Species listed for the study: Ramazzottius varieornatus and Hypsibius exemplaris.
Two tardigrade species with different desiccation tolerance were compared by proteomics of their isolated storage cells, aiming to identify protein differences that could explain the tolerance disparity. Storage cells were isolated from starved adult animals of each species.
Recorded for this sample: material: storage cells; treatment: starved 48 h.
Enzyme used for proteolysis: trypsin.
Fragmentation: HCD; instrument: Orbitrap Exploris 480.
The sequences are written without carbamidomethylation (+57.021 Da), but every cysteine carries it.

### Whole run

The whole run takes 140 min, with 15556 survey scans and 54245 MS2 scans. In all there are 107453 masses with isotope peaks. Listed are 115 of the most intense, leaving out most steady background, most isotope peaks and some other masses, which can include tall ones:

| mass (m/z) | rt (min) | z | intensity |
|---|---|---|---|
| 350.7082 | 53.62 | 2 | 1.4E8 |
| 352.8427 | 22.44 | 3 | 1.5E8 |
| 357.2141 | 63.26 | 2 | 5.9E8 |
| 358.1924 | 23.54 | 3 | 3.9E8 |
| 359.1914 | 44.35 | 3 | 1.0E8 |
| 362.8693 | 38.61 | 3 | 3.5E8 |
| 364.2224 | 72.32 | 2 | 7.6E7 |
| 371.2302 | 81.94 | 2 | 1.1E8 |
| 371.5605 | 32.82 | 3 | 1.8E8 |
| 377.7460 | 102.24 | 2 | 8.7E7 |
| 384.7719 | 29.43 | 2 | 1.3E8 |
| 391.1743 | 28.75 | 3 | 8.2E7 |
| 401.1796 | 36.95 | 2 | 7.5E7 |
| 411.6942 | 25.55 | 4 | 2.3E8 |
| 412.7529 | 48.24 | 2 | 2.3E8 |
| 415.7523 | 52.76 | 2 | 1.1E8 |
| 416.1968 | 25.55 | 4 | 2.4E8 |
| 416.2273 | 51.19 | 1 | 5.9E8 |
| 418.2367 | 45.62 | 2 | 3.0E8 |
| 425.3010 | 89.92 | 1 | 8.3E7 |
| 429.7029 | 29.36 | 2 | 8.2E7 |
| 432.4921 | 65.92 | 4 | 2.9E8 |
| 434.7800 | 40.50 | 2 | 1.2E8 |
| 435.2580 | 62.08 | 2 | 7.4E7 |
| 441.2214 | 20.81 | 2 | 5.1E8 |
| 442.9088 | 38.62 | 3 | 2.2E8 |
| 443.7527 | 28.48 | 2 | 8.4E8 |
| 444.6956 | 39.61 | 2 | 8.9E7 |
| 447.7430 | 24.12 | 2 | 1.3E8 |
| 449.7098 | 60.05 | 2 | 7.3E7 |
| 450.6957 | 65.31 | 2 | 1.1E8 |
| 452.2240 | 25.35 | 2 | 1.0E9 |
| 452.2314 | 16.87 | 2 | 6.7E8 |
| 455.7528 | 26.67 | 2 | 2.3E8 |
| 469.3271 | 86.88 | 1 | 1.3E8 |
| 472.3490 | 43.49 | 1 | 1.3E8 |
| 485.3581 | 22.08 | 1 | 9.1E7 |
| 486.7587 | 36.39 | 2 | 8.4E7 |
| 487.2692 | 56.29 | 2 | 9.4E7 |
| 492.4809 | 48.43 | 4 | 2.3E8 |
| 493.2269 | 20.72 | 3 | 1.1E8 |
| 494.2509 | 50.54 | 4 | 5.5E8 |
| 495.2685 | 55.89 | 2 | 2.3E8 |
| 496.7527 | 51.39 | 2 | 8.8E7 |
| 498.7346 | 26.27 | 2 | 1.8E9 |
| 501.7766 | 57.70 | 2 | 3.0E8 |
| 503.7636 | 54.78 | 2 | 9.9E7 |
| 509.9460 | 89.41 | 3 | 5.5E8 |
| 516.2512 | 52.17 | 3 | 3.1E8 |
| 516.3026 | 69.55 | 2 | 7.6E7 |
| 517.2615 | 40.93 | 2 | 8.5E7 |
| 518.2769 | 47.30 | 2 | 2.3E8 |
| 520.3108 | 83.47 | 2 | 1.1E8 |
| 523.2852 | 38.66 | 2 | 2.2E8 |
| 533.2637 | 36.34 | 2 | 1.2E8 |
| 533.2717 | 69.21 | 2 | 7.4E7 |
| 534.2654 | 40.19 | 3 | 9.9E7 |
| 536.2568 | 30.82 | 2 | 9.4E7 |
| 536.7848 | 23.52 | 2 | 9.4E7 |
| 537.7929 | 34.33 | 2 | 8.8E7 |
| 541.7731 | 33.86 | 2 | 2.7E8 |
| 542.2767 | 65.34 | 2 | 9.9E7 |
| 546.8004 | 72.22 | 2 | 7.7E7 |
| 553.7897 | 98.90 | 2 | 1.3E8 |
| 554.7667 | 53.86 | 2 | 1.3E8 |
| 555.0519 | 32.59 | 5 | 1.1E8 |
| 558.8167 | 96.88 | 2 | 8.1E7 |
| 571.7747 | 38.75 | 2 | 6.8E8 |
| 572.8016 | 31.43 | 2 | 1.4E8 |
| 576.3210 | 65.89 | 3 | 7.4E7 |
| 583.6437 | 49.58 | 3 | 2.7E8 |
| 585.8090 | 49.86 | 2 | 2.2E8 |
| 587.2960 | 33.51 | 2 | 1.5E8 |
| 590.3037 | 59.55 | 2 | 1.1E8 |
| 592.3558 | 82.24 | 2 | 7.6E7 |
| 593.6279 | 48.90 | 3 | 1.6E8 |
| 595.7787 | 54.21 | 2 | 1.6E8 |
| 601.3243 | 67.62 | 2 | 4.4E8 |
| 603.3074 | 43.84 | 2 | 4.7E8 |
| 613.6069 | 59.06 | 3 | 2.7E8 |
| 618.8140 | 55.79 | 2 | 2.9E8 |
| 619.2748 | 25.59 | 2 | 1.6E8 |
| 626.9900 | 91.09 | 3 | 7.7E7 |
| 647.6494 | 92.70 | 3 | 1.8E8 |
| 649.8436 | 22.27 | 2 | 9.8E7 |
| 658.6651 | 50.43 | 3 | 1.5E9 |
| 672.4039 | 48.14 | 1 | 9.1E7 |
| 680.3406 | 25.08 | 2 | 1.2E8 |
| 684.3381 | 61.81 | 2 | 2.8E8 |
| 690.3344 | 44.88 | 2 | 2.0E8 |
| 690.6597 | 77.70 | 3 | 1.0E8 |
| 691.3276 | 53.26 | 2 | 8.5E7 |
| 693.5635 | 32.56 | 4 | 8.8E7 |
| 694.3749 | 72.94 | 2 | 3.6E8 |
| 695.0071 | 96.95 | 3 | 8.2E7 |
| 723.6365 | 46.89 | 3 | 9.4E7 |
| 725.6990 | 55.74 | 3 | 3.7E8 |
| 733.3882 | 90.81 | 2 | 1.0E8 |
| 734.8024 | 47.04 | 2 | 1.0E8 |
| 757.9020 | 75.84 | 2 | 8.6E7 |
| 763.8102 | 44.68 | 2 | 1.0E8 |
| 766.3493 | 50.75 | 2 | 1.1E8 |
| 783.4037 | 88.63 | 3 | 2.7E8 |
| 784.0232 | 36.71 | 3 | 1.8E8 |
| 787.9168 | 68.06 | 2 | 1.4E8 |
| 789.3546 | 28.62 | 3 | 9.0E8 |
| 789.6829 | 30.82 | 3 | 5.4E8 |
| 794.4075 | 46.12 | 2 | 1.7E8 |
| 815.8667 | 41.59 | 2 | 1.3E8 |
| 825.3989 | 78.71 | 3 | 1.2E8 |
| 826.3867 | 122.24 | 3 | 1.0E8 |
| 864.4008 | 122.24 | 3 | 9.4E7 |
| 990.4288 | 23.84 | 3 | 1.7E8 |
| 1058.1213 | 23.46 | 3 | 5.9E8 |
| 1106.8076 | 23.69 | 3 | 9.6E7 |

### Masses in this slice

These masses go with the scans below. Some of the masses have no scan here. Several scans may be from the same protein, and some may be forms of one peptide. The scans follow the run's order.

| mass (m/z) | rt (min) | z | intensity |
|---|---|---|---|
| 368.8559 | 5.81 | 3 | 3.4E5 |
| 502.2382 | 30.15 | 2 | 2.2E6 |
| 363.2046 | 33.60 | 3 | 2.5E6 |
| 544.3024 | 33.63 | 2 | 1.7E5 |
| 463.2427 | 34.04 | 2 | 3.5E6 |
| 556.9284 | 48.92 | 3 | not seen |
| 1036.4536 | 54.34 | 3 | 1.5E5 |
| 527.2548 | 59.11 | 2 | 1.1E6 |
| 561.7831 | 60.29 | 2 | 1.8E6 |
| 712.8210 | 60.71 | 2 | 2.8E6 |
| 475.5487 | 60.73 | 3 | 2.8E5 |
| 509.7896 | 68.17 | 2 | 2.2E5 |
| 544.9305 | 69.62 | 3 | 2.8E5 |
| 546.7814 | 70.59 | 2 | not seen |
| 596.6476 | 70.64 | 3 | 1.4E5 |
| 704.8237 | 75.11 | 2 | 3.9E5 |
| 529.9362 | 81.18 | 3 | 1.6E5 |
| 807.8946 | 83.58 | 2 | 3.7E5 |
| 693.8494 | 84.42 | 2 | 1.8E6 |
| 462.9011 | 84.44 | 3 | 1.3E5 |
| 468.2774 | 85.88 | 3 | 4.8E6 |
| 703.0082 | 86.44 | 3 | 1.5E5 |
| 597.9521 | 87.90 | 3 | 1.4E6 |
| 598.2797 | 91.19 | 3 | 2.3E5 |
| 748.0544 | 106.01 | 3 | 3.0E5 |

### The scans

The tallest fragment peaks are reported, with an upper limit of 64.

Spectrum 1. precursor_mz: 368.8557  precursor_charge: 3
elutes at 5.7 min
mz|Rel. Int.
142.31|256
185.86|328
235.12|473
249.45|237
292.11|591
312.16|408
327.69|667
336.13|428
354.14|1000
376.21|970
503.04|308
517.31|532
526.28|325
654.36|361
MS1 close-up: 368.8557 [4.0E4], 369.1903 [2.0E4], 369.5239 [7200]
Peptide matches: {"HTDPHVRDK": "leaning"}
Source protein: P-type domain-containing protein (RvY_18278-1, A0A1D1W6V6), if the peptide is right
Ions assigned:
- int PH, 235.12
- y5^2, 327.69
- b3-H2O, 336.13
- b3, 354.14
- y6^2, 376.21
- y4, 517.31
- y5, 654.36

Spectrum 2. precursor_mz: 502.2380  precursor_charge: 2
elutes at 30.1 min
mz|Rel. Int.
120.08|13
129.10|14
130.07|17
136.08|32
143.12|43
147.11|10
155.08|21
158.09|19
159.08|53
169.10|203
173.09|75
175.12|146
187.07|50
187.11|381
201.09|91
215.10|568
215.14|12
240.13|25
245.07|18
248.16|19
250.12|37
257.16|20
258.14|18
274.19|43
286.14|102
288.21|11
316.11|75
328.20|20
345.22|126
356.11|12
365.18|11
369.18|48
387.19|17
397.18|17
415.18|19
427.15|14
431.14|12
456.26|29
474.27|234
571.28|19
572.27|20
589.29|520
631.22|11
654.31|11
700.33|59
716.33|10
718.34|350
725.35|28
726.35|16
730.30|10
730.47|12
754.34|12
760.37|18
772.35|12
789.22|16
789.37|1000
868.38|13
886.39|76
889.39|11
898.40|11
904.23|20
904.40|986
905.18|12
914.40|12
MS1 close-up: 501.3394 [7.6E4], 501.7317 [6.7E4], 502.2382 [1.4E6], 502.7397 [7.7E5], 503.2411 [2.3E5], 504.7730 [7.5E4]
Peptide matches: {"VDAEDEAVR": "confident"}
Source protein: P-type domain-containing protein (RvY_18278-1, A0A1D1W6V6)
Ions assigned:
- y1-NH3, 158.09
- int AE-CO, 173.09
- y1, 175.12
- a2, 187.11
- int AE, 201.09
- b2, 215.10
- int ED, 245.07
- y2-NH3, 257.16
- a3, 258.14
- y2, 274.19
- b3, 286.14
- int DAE, 316.11
- y3-NH3, 328.20
- y3, 345.22
- a4, 387.19
- b4-H2O, 397.18
- b4, 415.18
- int DAED, 431.14
- y4-H2O, 456.26
- y4, 474.27
- y5-NH3, 572.27
- y5, 589.29
- y6-H2O, 700.33
- y6, 718.34
- b7, 730.30
- y7-NH3, 772.35
- y7, 789.37
- y8-H2O, 886.39
- y8, 904.40

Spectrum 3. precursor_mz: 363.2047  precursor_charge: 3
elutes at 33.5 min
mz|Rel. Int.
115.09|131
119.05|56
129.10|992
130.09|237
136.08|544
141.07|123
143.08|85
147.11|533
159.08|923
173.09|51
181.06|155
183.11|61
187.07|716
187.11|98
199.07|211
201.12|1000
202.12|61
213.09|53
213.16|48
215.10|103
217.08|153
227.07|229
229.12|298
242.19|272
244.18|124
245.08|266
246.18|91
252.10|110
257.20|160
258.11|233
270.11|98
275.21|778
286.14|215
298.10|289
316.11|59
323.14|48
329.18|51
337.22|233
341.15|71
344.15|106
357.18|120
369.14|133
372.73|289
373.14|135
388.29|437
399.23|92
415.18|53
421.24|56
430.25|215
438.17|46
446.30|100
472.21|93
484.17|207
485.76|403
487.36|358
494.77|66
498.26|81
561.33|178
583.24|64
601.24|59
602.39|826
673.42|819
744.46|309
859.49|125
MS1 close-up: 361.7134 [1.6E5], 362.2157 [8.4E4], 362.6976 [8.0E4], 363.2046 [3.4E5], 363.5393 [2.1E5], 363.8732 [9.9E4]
Peptide matches: {"VEDAADVIKK": "confident"}
Source protein: P-type domain-containing protein (RvY_18278-1, A0A1D1W6V6)
Ions assigned:
- int AA-CO, 115.09
- y1-H2O, 129.10
- y1-NH3, 130.09
- int AA, 143.08
- y1, 147.11
- int DA-CO, 159.08
- int DA, 187.07
- int DV-CO, 187.11
- a2, 201.12
- int VI, 213.16
- int DV, 215.10
- int ED-CO, 217.08
- int ED-H2O, 227.07
- b2, 229.12
- int IK, 242.19
- y4^2, 244.18
- int ED, 245.08
- y2-H2O, 257.20
- int DAA, 258.11
- y2, 275.21
- int ADV, 286.14
- int EDA-H2O, 298.10
- int EDA, 316.11
- y6^2, 337.22
- b3, 344.15
- int AADV, 357.18
- y7^2, 372.73
- int DAAD, 373.14
- y3, 388.29
- int ADVI, 399.23
- b4, 415.18
- y8-H2O^2, 421.24
- y8^2, 430.25
- y9-H2O^2, 485.76
- y4, 487.36
- y9^2, 494.77
- b6-H2O, 583.24
- b6, 601.24
- y5, 602.39
- y6, 673.42
- y7, 744.46
- y8, 859.49

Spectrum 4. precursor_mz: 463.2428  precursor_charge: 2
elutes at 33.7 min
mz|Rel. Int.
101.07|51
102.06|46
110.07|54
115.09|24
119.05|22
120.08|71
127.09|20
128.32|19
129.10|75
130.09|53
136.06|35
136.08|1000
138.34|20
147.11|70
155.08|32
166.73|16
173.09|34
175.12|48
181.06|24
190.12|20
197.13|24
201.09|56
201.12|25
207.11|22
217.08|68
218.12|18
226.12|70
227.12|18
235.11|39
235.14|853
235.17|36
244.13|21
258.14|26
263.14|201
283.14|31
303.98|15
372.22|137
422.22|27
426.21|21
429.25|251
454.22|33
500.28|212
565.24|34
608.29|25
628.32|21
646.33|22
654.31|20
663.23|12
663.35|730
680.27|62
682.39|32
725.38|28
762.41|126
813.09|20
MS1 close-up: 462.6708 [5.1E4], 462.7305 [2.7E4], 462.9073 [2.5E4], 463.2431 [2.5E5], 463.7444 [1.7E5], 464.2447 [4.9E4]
Peptide matches: {"YVYAGPQK": "fairly confident"}
Source protein: P-type domain-containing protein (RvY_18278-1, A0A1D1W6V6)
Ions assigned:
- Q immonium, 101.07
- int GP-CO, 127.09
- y1-H2O, 129.10
- y1-NH3, 130.09
- Y immonium, 136.08
- y1, 147.11
- int GP, 155.08
- int PQ, 226.12
- a2, 235.14
- y2-NH3, 258.14
- b2, 263.14
- int GPQ, 283.14
- y3, 372.22
- b3, 426.21
- y4, 429.25
- y5, 500.28
- y6, 663.35
- y7, 762.41

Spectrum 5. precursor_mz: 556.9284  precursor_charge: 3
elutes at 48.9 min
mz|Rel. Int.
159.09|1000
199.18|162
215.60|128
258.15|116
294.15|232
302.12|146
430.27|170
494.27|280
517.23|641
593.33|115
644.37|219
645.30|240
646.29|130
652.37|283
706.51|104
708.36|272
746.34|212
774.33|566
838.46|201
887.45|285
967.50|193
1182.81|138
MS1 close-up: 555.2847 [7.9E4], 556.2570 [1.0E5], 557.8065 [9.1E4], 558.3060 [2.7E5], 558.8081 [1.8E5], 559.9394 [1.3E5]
Peptide matches: {"SRASDQEWDVTVM[Oxidation]K picked at isotope +1": "confident"}
Source protein: P-type domain-containing protein (RvY_18278-1, A0A1D1W6V6)
Ions assigned:
- W immonium, 159.09
- y2, 294.15
- int WD, 302.12
- y4-CH4SO, 430.27
- y4, 494.27
- b5, 517.23
- y5, 593.33
- b6, 645.30
- y6, 708.36
- a7, 746.34
- b7, 774.33

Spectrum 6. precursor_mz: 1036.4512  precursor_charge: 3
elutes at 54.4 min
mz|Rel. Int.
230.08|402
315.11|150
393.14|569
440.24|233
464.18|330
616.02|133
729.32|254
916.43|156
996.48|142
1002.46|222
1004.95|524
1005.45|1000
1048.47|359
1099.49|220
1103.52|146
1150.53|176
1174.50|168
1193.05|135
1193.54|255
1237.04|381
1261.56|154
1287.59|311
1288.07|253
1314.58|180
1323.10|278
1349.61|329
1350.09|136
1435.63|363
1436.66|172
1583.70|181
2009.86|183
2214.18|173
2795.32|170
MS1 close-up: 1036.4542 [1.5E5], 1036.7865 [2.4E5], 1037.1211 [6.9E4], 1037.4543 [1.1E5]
Peptide matches: {"NDYAATSSTTSPGSNAFSSSATSSVSSDHQR": "fairly confident"}
Source protein: PDZ GRASP-type domain-containing protein (RvY_16586-1, A0A1D1VZ14)
Ions assigned:
- b2, 230.08
- b3, 393.14
- y3, 440.24
- b4, 464.18
- y6, 729.32
- y9, 1002.46
- y20^2, 1004.95
- y20^2+i, 1005.45
- y21^2, 1048.47
- y10, 1103.52
- y24^2, 1193.05
- y24^2+i, 1193.54
- y12, 1261.56
- y28-NH3^2, 1349.61
- y14, 1435.63

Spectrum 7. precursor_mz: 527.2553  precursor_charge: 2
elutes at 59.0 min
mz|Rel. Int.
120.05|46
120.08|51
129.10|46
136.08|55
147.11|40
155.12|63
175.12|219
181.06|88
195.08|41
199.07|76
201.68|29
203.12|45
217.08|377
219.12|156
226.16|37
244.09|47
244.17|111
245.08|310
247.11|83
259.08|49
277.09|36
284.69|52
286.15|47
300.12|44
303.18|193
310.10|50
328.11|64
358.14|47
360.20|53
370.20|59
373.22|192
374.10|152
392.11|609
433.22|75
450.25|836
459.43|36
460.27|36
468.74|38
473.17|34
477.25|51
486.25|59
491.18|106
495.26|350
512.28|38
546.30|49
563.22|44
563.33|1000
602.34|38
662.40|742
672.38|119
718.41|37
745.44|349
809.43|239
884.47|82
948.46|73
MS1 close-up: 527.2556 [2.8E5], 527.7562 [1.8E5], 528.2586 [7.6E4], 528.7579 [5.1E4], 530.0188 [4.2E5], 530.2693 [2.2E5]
Peptide matches: {"DEM[Oxidation]VIFQR": "confident"}
Source protein: P-type domain-containing protein (RvY_18278-1, A0A1D1W6V6)
Ions assigned:
- F immonium, 120.08
- y1, 175.12
- a2, 217.08
- int M[Oxidation]V-CO, 219.12
- b2, 245.08
- int M[Oxidation]V, 247.11
- int EM[Oxidation]-H2O, 259.08
- int EM[Oxidation], 277.09
- y2-NH3, 286.15
- y2, 303.18
- b3-CH4SO, 328.11
- int M[Oxidation]VI, 360.20
- b3-H2O, 374.10
- b3, 392.11
- y3-NH3, 433.22
- y3, 450.25
- b4-H2O, 473.17
- b4, 491.18
- prec-CH4SO^2, 495.26
- y4, 563.33
- y5, 662.40
- y6-CH4SO, 745.44
- y6, 809.43

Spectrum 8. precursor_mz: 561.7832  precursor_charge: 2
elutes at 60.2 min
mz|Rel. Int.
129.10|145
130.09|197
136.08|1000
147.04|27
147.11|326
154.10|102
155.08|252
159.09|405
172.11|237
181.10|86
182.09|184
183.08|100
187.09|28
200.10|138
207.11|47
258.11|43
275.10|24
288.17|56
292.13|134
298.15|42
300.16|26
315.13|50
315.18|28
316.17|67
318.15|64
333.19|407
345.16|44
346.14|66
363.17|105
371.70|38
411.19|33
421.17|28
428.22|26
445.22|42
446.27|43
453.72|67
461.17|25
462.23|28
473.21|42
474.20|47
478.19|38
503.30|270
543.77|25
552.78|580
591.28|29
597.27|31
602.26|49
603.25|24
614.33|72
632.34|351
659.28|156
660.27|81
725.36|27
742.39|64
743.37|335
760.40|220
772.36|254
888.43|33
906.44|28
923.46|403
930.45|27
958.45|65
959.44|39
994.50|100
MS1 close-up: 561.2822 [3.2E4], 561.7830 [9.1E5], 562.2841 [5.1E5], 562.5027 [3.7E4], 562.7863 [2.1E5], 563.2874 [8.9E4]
Peptide matches: {"QAYQEGLWK": "confident"}
Source protein: P-type domain-containing protein (RvY_18278-1, A0A1D1W6V6)
Ions assigned:
- y1-H2O, 129.10
- y1-NH3, 130.09
- Y immonium, 136.08
- y1, 147.11
- W immonium, 159.09
- a2, 172.11
- b2-H2O, 182.09
- b2-NH3, 183.08
- b2, 200.10
- int QE, 258.11
- int YQ, 292.13
- int QEG, 315.13
- y2-H2O, 315.18
- y2-NH3, 316.17
- y2, 333.19
- b3-H2O, 345.16
- b3-NH3, 346.14
- b3, 363.17
- y6-H2O^2, 371.70
- int YQE, 421.17
- int QEGL, 428.22
- y3, 446.27
- y7-NH3^2, 453.72
- y7^2, 462.23
- b4-H2O, 473.21
- b4-NH3, 474.20
- int YQEG, 478.19
- y4, 503.30
- prec-H2O^2, 552.78
- b5-H2O, 602.26
- b5-NH3, 603.25
- y5-H2O, 614.33
- y5, 632.34
- b6-H2O, 659.28
- y6-H2O, 742.39
- y6-NH3, 743.37
- y6, 760.40
- b7-H2O, 772.36
- y7-NH3, 906.44
- y7, 923.46
- b8-H2O, 958.45
- y8, 994.50

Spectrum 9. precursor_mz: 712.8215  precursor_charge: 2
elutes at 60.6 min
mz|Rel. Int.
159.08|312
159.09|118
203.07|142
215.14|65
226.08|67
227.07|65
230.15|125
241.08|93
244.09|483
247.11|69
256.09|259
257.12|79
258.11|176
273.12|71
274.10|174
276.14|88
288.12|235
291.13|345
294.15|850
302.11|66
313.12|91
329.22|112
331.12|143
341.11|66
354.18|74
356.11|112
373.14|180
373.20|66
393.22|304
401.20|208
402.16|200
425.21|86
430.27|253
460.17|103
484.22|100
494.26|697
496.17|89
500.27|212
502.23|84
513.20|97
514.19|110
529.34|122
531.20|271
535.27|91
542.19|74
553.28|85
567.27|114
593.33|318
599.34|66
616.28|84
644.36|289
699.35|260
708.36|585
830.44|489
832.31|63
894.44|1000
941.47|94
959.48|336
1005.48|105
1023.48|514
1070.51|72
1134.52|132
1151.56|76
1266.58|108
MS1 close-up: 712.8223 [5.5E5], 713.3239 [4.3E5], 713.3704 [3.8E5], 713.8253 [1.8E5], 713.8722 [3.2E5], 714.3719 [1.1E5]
Peptide matches: {"ASDQEWDVTVM[Oxidation]K": "confident"}
Source protein: P-type domain-containing protein (RvY_18278-1, A0A1D1W6V6)
Ions assigned:
- b2, 159.08
- W immonium, 159.09
- int SD, 203.07
- y2-CH4SO, 230.15
- int DQ, 244.09
- int VM[Oxidation], 247.11
- b3-H2O, 256.09
- int QE, 258.11
- b3, 274.10
- y2-H2O, 276.14
- y2, 294.15
- int WD, 302.11
- int SDQ-H2O, 313.12
- y3-CH4SO, 329.22
- int SDQ, 331.12
- int DQE, 373.14
- y3, 393.22
- b4, 402.16
- y4-CH4SO, 430.27
- int SDQE, 460.17
- y4, 494.26
- int WDVT, 502.23
- b5-H2O, 513.20
- y5-CH4SO, 529.34
- b5, 531.20
- y9-H2O^2, 567.27
- y5, 593.33
- y6-CH4SO, 644.36
- y6, 708.36
- y7-CH4SO, 830.44
- b7, 832.31
- y7, 894.44
- y8-CH4SO, 959.48
- y8-H2O, 1005.48
- y8, 1023.48
- y9-NH3, 1134.52

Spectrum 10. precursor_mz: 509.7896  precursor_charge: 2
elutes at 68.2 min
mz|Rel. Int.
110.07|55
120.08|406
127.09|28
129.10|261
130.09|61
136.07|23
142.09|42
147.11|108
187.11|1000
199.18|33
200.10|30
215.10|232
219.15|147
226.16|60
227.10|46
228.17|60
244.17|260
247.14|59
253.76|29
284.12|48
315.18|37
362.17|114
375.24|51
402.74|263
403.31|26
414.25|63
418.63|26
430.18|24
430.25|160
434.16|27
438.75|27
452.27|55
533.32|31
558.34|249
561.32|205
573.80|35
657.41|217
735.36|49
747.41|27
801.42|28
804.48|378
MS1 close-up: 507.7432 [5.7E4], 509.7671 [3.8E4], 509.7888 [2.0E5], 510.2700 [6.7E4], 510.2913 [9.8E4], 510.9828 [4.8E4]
Peptide matches: {"DVFVKWPK": "confident"}
Source protein: P-type domain-containing protein (RvY_18278-1, A0A1D1W6V6)
Ions assigned:
- F immonium, 120.08
- y1-H2O, 129.10
- y1-NH3, 130.09
- y1, 147.11
- a2, 187.11
- b2, 215.10
- int VF-CO, 219.15
- y2-H2O, 226.16
- int VK, 228.17
- y2, 244.17
- int VF, 247.14
- int KW, 315.18
- b3, 362.17
- int FVK, 375.24
- y6^2, 402.74
- int VKW, 414.25
- y3, 430.25
- y7^2, 452.27
- y4, 558.34
- int FVKW, 561.32
- y5, 657.41
- y6, 804.48

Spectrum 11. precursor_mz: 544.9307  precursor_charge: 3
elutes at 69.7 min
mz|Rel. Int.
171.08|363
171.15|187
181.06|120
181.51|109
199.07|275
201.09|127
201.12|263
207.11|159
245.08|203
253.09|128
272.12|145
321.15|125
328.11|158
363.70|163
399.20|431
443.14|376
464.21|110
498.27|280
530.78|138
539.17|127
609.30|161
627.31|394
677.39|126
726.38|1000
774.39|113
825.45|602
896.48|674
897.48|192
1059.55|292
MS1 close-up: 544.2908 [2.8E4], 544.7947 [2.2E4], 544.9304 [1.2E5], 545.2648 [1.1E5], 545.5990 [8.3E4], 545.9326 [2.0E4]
Peptide matches: {"ESEDLYAVVEVHDK": "confident"}
Source protein: PDZ GRASP-type domain-containing protein (RvY_16586-1, A0A1D1VZ14)
Ions assigned:
- b2-H2O, 199.07
- int ED, 245.08
- int HD, 253.09
- b3-H2O, 328.11
- y6^2, 363.70
- y3, 399.20
- b4-H2O, 443.14
- y4, 498.27
- y5-H2O, 609.30
- y5, 627.31
- y6, 726.38
- y7, 825.45
- y8, 896.48
- y9, 1059.55

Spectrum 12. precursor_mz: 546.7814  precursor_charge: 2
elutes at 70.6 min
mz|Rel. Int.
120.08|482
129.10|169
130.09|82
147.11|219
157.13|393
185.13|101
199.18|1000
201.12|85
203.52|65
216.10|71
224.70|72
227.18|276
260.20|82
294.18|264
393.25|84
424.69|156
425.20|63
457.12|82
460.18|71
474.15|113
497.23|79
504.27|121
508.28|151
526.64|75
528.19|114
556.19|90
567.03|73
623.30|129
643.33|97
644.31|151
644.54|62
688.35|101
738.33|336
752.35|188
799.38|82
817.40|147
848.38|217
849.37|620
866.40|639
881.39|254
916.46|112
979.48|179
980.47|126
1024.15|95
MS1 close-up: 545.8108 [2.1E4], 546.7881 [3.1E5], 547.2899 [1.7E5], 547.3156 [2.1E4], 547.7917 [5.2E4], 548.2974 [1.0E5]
Peptide matches: {"LLQDDDVFK": "confident"}
Source protein: PDZ GRASP-type domain-containing protein (RvY_16586-1, A0A1D1VZ14)
Ions assigned:
- F immonium, 120.08
- y1-H2O, 129.10
- y1-NH3, 130.09
- y1, 147.11
- a2, 199.18
- b2, 227.18
- y2, 294.18
- y3, 393.25
- y7-H2O^2, 424.69
- int QDDD, 474.15
- y4, 508.28
- y5, 623.30
- y6, 738.33
- b7, 799.38
- y7-H2O, 848.38
- y7-NH3, 849.37
- y7, 866.40
- y8, 979.48

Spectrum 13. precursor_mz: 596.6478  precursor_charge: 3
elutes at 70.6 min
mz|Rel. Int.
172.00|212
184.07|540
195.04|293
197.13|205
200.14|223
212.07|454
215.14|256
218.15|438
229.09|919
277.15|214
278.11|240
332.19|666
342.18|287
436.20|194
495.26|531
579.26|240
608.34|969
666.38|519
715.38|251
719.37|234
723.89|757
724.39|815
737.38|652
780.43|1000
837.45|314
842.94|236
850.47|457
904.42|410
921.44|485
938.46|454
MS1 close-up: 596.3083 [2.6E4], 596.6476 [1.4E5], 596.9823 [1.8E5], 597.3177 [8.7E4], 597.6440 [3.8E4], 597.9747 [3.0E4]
Peptide matches: {"NNLDRPVELELYNAK": "confident"}
Source protein: PDZ GRASP-type domain-containing protein (RvY_16586-1, A0A1D1VZ14)
Ions assigned:
- int PV, 197.13
- y2-H2O, 200.14
- b2-NH3, 212.07
- y2, 218.15
- b2, 229.09
- int LY, 277.15
- int YN, 278.11
- y3, 332.19
- b3, 342.18
- y4, 495.26
- y5, 608.34
- y11^2, 666.38
- y12-NH3^2, 715.38
- y6-H2O, 719.37
- y12^2, 723.89
- y12^2+i, 724.39
- y6, 737.38
- y13^2, 780.43
- y14^2, 837.45
- y7, 850.47
- b8-NH3, 921.44
- b8, 938.46

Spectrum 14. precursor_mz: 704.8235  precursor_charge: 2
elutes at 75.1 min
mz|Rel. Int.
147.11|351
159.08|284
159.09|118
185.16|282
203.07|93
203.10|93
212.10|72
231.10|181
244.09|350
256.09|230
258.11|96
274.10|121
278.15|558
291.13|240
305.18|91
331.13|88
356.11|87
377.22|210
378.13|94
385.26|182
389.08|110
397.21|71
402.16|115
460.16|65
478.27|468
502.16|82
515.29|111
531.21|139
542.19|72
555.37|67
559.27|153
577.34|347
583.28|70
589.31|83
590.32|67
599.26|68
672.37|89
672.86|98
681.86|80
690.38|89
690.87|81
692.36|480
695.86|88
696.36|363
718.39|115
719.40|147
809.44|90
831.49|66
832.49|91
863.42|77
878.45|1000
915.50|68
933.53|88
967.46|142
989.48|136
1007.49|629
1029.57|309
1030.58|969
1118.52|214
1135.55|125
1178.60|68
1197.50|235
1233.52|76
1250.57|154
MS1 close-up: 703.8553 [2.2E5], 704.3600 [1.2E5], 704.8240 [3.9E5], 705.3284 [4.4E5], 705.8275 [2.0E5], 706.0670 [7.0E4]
Compared with scan 9, this peptide measures about 16.00 Da lighter. Shared peaks include scan 9's b2, b3, b4 and b5. Shifted by that mass: that scan's y2 to 278.15, y3 to 377.22, y4 to 478.27, y5 to 577.34, y6 to 692.36.
Peptide matches: {"ASDQEWDVTVMK": "confident"}
Source protein: P-type domain-containing protein (RvY_18278-1, A0A1D1W6V6)
Ions assigned:
- y1, 147.11
- b2, 159.08
- W immonium, 159.09
- int SD, 203.07
- int DQ, 244.09
- b3-H2O, 256.09
- int QE, 258.11
- b3, 274.10
- y2, 278.15
- int SDQ, 331.13
- y3, 377.22
- b4, 402.16
- y4, 478.27
- b5, 531.21
- y9-H2O^2, 559.27
- y5, 577.34
- y6, 692.36
- y7, 878.45
- y8-H2O, 989.48
- y8, 1007.49
- y9-NH3, 1118.52
- y9, 1135.55
- y10, 1250.57

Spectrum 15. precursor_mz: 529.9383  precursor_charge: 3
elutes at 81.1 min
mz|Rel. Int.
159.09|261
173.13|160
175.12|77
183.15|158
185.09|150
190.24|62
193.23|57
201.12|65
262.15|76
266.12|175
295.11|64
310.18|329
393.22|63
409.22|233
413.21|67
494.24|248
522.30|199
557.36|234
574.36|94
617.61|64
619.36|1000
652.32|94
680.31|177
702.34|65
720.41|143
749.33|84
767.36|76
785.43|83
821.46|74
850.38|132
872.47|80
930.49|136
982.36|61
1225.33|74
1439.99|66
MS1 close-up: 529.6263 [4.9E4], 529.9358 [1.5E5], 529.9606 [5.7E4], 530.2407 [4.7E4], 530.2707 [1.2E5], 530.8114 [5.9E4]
Peptide matches: {"HQLDWSTTPIFSR": "confident"}
Source protein: P-type domain-containing protein (RvY_18278-1, A0A1D1W6V6)
Ions assigned:
- W immonium, 159.09
- y1, 175.12
- y2, 262.15
- b2, 266.12
- y5^2, 310.18
- y3, 409.22
- b4, 494.24
- y4, 522.30
- y5, 619.36
- a5, 652.32
- b5, 680.31
- y6, 720.41
- b6-H2O, 749.33
- b6, 767.36
- y7, 821.46
- b7-H2O, 850.38

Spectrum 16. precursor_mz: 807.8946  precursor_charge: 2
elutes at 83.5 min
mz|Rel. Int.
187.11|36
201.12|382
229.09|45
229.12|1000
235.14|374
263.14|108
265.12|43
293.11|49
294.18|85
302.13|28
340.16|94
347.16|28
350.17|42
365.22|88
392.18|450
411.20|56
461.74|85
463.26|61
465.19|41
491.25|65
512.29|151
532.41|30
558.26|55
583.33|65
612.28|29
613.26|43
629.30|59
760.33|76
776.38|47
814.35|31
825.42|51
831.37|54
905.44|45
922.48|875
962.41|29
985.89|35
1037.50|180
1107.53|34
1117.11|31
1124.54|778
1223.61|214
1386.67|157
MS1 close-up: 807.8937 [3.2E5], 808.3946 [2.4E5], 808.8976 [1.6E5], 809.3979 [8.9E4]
Peptide matches: {"VEYVSDPNQAFAFK": "confident"}
Source protein: P-type domain-containing protein (RvY_18278-1, A0A1D1W6V6)
Ions assigned:
- int VS, 187.11
- a2, 201.12
- b2, 229.12
- int YV-CO, 235.14
- int YV, 263.14
- int EY-CO, 265.12
- int EY, 293.11
- y2, 294.18
- int VSD, 302.13
- int PNQ, 340.16
- int YVS, 350.17
- y3, 365.22
- b3, 392.18
- int PNQA, 411.20
- y8^2, 461.74
- a4, 463.26
- b4, 491.25
- y4, 512.29
- y5, 583.33
- int PNQAFA, 629.30
- y7, 825.42
- y8-NH3, 905.44
- y8, 922.48
- y9, 1037.50
- y10, 1124.54
- y11, 1223.61
- y12, 1386.67

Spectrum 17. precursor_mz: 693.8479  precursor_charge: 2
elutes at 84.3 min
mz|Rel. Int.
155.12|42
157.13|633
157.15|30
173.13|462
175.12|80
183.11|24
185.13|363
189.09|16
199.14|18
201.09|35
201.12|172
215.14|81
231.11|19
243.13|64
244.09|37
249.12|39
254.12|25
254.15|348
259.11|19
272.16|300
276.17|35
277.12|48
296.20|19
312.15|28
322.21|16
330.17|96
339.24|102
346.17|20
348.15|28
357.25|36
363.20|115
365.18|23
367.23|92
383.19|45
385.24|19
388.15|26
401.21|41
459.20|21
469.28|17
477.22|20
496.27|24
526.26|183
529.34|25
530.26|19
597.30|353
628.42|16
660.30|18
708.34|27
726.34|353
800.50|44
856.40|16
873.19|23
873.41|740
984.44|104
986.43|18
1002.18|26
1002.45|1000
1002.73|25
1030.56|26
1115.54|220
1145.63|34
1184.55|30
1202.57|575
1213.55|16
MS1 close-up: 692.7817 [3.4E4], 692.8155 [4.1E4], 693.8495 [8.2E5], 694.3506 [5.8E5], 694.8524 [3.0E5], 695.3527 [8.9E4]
Peptide matches: {"ALSIEFEAYSTR": "confident"}
Source protein: P-type domain-containing protein (RvY_18278-1, A0A1D1W6V6)
Ions assigned:
- a2, 157.13
- int LS-CO, 173.13
- y1, 175.12
- int LS-H2O, 183.11
- b2, 185.13
- int ST, 189.09
- int EA, 201.09
- int LS, 201.12
- int IE-CO, 215.14
- int IE, 243.13
- int EF-CO, 249.12
- b3-H2O, 254.15
- int EF-H2O, 259.11
- b3, 272.16
- y2, 276.17
- int EF, 277.12
- int SIE-H2O, 312.15
- int SIE, 330.17
- y3-NH3, 346.17
- int FEA, 348.15
- a4, 357.25
- y3, 363.20
- b4-H2O, 367.23
- b4, 385.24
- b5-H2O, 496.27
- y4, 526.26
- y5, 597.30
- y6-H2O, 708.34
- y6, 726.34
- y7, 873.41
- y8-H2O, 984.44
- y8, 1002.45
- y9, 1115.54
- y10-H2O, 1184.55
- y10, 1202.57

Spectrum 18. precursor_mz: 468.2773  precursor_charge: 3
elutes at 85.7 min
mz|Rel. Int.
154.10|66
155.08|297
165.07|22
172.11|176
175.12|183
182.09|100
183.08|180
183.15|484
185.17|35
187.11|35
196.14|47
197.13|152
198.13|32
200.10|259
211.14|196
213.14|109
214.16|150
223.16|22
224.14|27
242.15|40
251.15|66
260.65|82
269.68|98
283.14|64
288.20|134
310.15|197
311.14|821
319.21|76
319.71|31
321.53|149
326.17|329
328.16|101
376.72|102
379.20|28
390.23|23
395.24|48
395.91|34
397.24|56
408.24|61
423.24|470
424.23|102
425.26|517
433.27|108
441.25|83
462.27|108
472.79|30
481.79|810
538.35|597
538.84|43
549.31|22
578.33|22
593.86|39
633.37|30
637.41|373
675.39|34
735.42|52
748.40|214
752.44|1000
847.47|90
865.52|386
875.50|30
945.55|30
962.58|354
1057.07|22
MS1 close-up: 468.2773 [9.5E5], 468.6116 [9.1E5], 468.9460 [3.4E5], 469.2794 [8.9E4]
Peptide matches: {"QAQLPLDVLHIR": "confident"}
Source protein: P-type domain-containing protein (RvY_18278-1, A0A1D1W6V6)
Ions assigned:
- a2, 172.11
- y1, 175.12
- b2-H2O, 182.09
- b2-NH3, 183.08
- int LP-CO, 183.15
- b2, 200.10
- int LP, 211.14
- y3^2, 213.14
- int QL-CO, 214.16
- int LH-CO, 223.16
- int QL, 242.15
- int LH, 251.15
- y4^2, 269.68
- y2, 288.20
- b3-H2O, 310.15
- b3-NH3, 311.14
- y5^2, 319.21
- int PLD, 326.17
- b3, 328.16
- y6^2, 376.72
- y3-NH3, 408.24
- b4-H2O, 423.24
- y3, 425.26
- y7^2, 433.27
- b4, 441.25
- prec-H2O^3, 462.27
- y8-H2O^2, 472.79
- y8^2, 481.79
- y4, 538.35
- b10-H2O^2, 549.31
- b6-H2O, 633.37
- y5, 637.41
- int PLDVLH, 675.39
- y6-NH3, 735.42
- b7-H2O, 748.40
- y6, 752.44
- b8-H2O, 847.47
- y7, 865.52
- y8-NH3, 945.55
- y8, 962.58

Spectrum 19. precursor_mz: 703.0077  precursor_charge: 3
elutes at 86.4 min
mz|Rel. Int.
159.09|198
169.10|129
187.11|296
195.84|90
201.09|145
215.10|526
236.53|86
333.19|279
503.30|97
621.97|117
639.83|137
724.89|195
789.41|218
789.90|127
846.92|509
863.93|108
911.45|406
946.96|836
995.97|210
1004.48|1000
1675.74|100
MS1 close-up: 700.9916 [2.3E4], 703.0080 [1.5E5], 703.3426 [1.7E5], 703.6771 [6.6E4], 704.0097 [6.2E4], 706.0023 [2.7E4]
Peptide matches: {"VDAEDEAVRQAYQEGLWK": "confident"}
Source protein: P-type domain-containing protein (RvY_18278-1, A0A1D1W6V6)
Ions assigned:
- W immonium, 159.09
- a2, 187.11
- int AE, 201.09
- b2, 215.10
- y2, 333.19
- y4, 503.30
- y10^2, 639.83
- y12^2, 724.89
- y13^2, 789.41
- y14^2, 846.92
- y15^2, 911.45
- y16^2, 946.96
- y17-NH3^2, 995.97
- y17^2, 1004.48

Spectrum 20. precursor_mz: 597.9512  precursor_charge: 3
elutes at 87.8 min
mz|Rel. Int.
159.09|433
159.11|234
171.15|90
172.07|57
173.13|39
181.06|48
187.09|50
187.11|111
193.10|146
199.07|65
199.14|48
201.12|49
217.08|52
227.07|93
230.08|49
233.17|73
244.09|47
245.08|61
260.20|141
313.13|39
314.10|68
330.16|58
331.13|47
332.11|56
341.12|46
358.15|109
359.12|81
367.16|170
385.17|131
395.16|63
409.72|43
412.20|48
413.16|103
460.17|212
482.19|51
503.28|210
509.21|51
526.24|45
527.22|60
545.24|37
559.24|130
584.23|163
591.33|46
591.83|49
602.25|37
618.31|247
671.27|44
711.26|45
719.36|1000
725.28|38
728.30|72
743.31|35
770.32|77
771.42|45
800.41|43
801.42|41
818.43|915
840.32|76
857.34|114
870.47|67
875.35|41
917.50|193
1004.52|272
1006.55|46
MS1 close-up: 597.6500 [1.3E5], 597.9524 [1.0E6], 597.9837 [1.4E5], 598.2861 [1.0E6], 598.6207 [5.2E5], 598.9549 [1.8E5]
Peptide matches: {"EDSVNGWSVVTDNEIK": "confident"}
Source protein: P-type domain-containing protein (RvY_18278-1, A0A1D1W6V6)
Ions assigned:
- W immonium, 159.09
- int SV-CO, 159.11
- int VV-CO, 171.15
- int NG, 172.07
- int VT-CO, 173.13
- int SV, 187.11
- int VV, 199.14
- int VT, 201.12
- a2, 217.08
- b2-H2O, 227.07
- int DN, 230.08
- b2, 245.08
- y2, 260.20
- b3-H2O, 314.10
- int TDN, 331.13
- b3, 332.11
- int NGW, 358.15
- int DNE, 359.12
- y7^2, 409.72
- b4-H2O, 413.16
- int TDNE, 460.17
- y4, 503.28
- b5-H2O, 527.22
- b6-H2O, 584.23
- b6, 602.25
- y5, 618.31
- y6, 719.36
- b7-H2O, 770.32
- y7, 818.43
- b8-H2O, 857.34
- b8, 875.35
- y8, 917.50
- y9, 1004.52

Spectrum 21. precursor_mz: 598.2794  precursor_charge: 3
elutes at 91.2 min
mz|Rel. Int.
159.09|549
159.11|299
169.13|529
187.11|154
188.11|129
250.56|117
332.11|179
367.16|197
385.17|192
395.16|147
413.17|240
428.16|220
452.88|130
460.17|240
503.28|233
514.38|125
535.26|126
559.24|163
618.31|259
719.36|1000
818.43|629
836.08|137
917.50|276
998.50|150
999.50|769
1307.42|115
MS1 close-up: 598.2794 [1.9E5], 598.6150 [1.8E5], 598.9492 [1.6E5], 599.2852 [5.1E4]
Compared with scan 20, the neutral mass is about 0.98 Da heavier. The peaks in common include scan 20's b3, y4, y5, y6, y7 and y8.
Peptide matches: {"EDSVN[Deamidated]GWSVVTDNEIK": "fairly confident"}
Source protein: P-type domain-containing protein (RvY_18278-1, A0A1D1W6V6)
Ions assigned:
- W immonium, 159.09
- int SV-CO, 159.11
- int SV, 187.11
- b3, 332.11
- b4-H2O, 413.17
- int TDNE, 460.17
- y4, 503.28
- y5, 618.31
- y6, 719.36
- y7, 818.43
- y8, 917.50

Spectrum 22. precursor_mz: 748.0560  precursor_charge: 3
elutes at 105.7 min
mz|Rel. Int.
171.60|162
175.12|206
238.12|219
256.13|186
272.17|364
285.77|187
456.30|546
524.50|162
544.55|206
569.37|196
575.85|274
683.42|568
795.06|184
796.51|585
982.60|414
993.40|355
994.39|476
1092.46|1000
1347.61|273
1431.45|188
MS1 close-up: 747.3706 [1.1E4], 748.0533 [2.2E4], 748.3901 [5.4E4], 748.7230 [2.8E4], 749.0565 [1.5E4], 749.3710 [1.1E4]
Peptide matches: {"DADNERYEVPASVLNLAIPR": "confident"}
Source protein: P-type domain-containing protein (RvY_18278-1, A0A1D1W6V6)
Ions assigned:
- y1, 175.12
- int PAS-H2O, 238.12
- int PAS, 256.13
- y2, 272.17
- y4, 456.30
- y5, 569.37
- y11^2, 575.85
- y6, 683.42
- y7, 796.51
- y9, 982.60
- b8, 993.40
- b9, 1092.46
- b12, 1347.61

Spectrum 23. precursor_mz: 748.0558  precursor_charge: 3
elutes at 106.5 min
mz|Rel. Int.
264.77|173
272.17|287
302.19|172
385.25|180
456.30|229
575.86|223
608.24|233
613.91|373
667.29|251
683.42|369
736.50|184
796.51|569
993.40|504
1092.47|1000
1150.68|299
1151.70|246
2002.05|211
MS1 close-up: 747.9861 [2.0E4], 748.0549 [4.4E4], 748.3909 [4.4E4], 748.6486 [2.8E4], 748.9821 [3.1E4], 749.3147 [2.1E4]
The same precursor as scan 22. Shared peaks include scan 22's b8, b9, y2, y4, y6 and y7.
Peptide matches: {"DADNERYEVPASVLNLAIPR": "fairly confident"}
Source protein: P-type domain-containing protein (RvY_18278-1, A0A1D1W6V6)
Ions assigned:
- y2, 272.17
- y3, 385.25
- y4, 456.30
- y6, 683.42
- y7, 796.51
- b8, 993.40
- b9, 1092.47

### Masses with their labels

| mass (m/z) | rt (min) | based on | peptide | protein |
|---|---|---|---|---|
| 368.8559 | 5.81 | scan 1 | HTDPHVRDK (uncertain) | P-type domain-containing protein (A0A1D1W6V6), if the peptide is right |
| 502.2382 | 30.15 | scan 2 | VDAEDEAVR | P-type domain-containing protein (A0A1D1W6V6) |
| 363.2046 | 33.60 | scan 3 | VEDAADVIKK | P-type domain-containing protein (A0A1D1W6V6) |
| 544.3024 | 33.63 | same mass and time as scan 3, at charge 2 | VEDAADVIKK | P-type domain-containing protein (A0A1D1W6V6) |
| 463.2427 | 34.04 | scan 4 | YVYAGPQK | P-type domain-containing protein (A0A1D1W6V6) |
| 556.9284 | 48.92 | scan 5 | SRASDQEWDVTVM[Oxidation]K picked at isotope +1 | P-type domain-containing protein (A0A1D1W6V6) |
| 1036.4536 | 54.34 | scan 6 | NDYAATSSTTSPGSNAFSSSATSSVSSDHQR | PDZ GRASP-type domain-containing protein (A0A1D1VZ14) |
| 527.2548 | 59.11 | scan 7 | DEM[Oxidation]VIFQR | P-type domain-containing protein (A0A1D1W6V6) |
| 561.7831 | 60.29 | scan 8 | QAYQEGLWK | P-type domain-containing protein (A0A1D1W6V6) |
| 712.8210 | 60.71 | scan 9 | ASDQEWDVTVM[Oxidation]K | P-type domain-containing protein (A0A1D1W6V6) |
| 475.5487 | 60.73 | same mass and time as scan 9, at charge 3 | ASDQEWDVTVM[Oxidation]K | P-type domain-containing protein (A0A1D1W6V6) |
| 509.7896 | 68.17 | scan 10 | DVFVKWPK | P-type domain-containing protein (A0A1D1W6V6) |
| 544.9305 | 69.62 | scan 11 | ESEDLYAVVEVHDK | PDZ GRASP-type domain-containing protein (A0A1D1VZ14) |
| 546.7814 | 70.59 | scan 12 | LLQDDDVFK | PDZ GRASP-type domain-containing protein (A0A1D1VZ14) |
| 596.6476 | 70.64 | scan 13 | NNLDRPVELELYNAK | PDZ GRASP-type domain-containing protein (A0A1D1VZ14) |
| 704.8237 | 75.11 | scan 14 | ASDQEWDVTVMK | P-type domain-containing protein (A0A1D1W6V6) |
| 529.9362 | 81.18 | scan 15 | HQLDWSTTPIFSR | P-type domain-containing protein (A0A1D1W6V6) |
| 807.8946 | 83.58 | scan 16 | VEYVSDPNQAFAFK | P-type domain-containing protein (A0A1D1W6V6) |
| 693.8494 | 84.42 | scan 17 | ALSIEFEAYSTR | P-type domain-containing protein (A0A1D1W6V6) |
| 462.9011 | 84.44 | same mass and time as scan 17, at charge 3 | ALSIEFEAYSTR | P-type domain-containing protein (A0A1D1W6V6) |
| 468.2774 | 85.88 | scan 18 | QAQLPLDVLHIR | P-type domain-containing protein (A0A1D1W6V6) |
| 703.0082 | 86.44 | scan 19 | VDAEDEAVRQAYQEGLWK | P-type domain-containing protein (A0A1D1W6V6) |
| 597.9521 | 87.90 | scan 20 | EDSVNGWSVVTDNEIK | P-type domain-containing protein (A0A1D1W6V6) |
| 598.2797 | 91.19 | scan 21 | EDSVN[Deamidated]GWSVVTDNEIK | P-type domain-containing protein (A0A1D1W6V6) |
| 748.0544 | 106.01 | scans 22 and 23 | DADNERYEVPASVLNLAIPR | P-type domain-containing protein (A0A1D1W6V6) |

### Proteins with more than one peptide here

- Scans 2, 3, 4, 5, 7, 8, 9, 10, 14, 15, 16, 17, 18, 19, 20, 21, 22 and 23: 15 peptides of P-type domain-containing protein (RvY_18278-1, A0A1D1W6V6). These scans cover residues 70-93, 112-123, 131-150, 159-172, 221-233, 332-341, 344-369, 396-421 and 787-794 of its 971 residues. Scan 1 may belong here too.
- Scans 6, 11, 12 and 13: 4 peptides of PDZ GRASP-type domain-containing protein (RvY_16586-1, A0A1D1VZ14). These scans cover residues 51-59, 64-78, 148-161 and 399-429 of its 578 residues.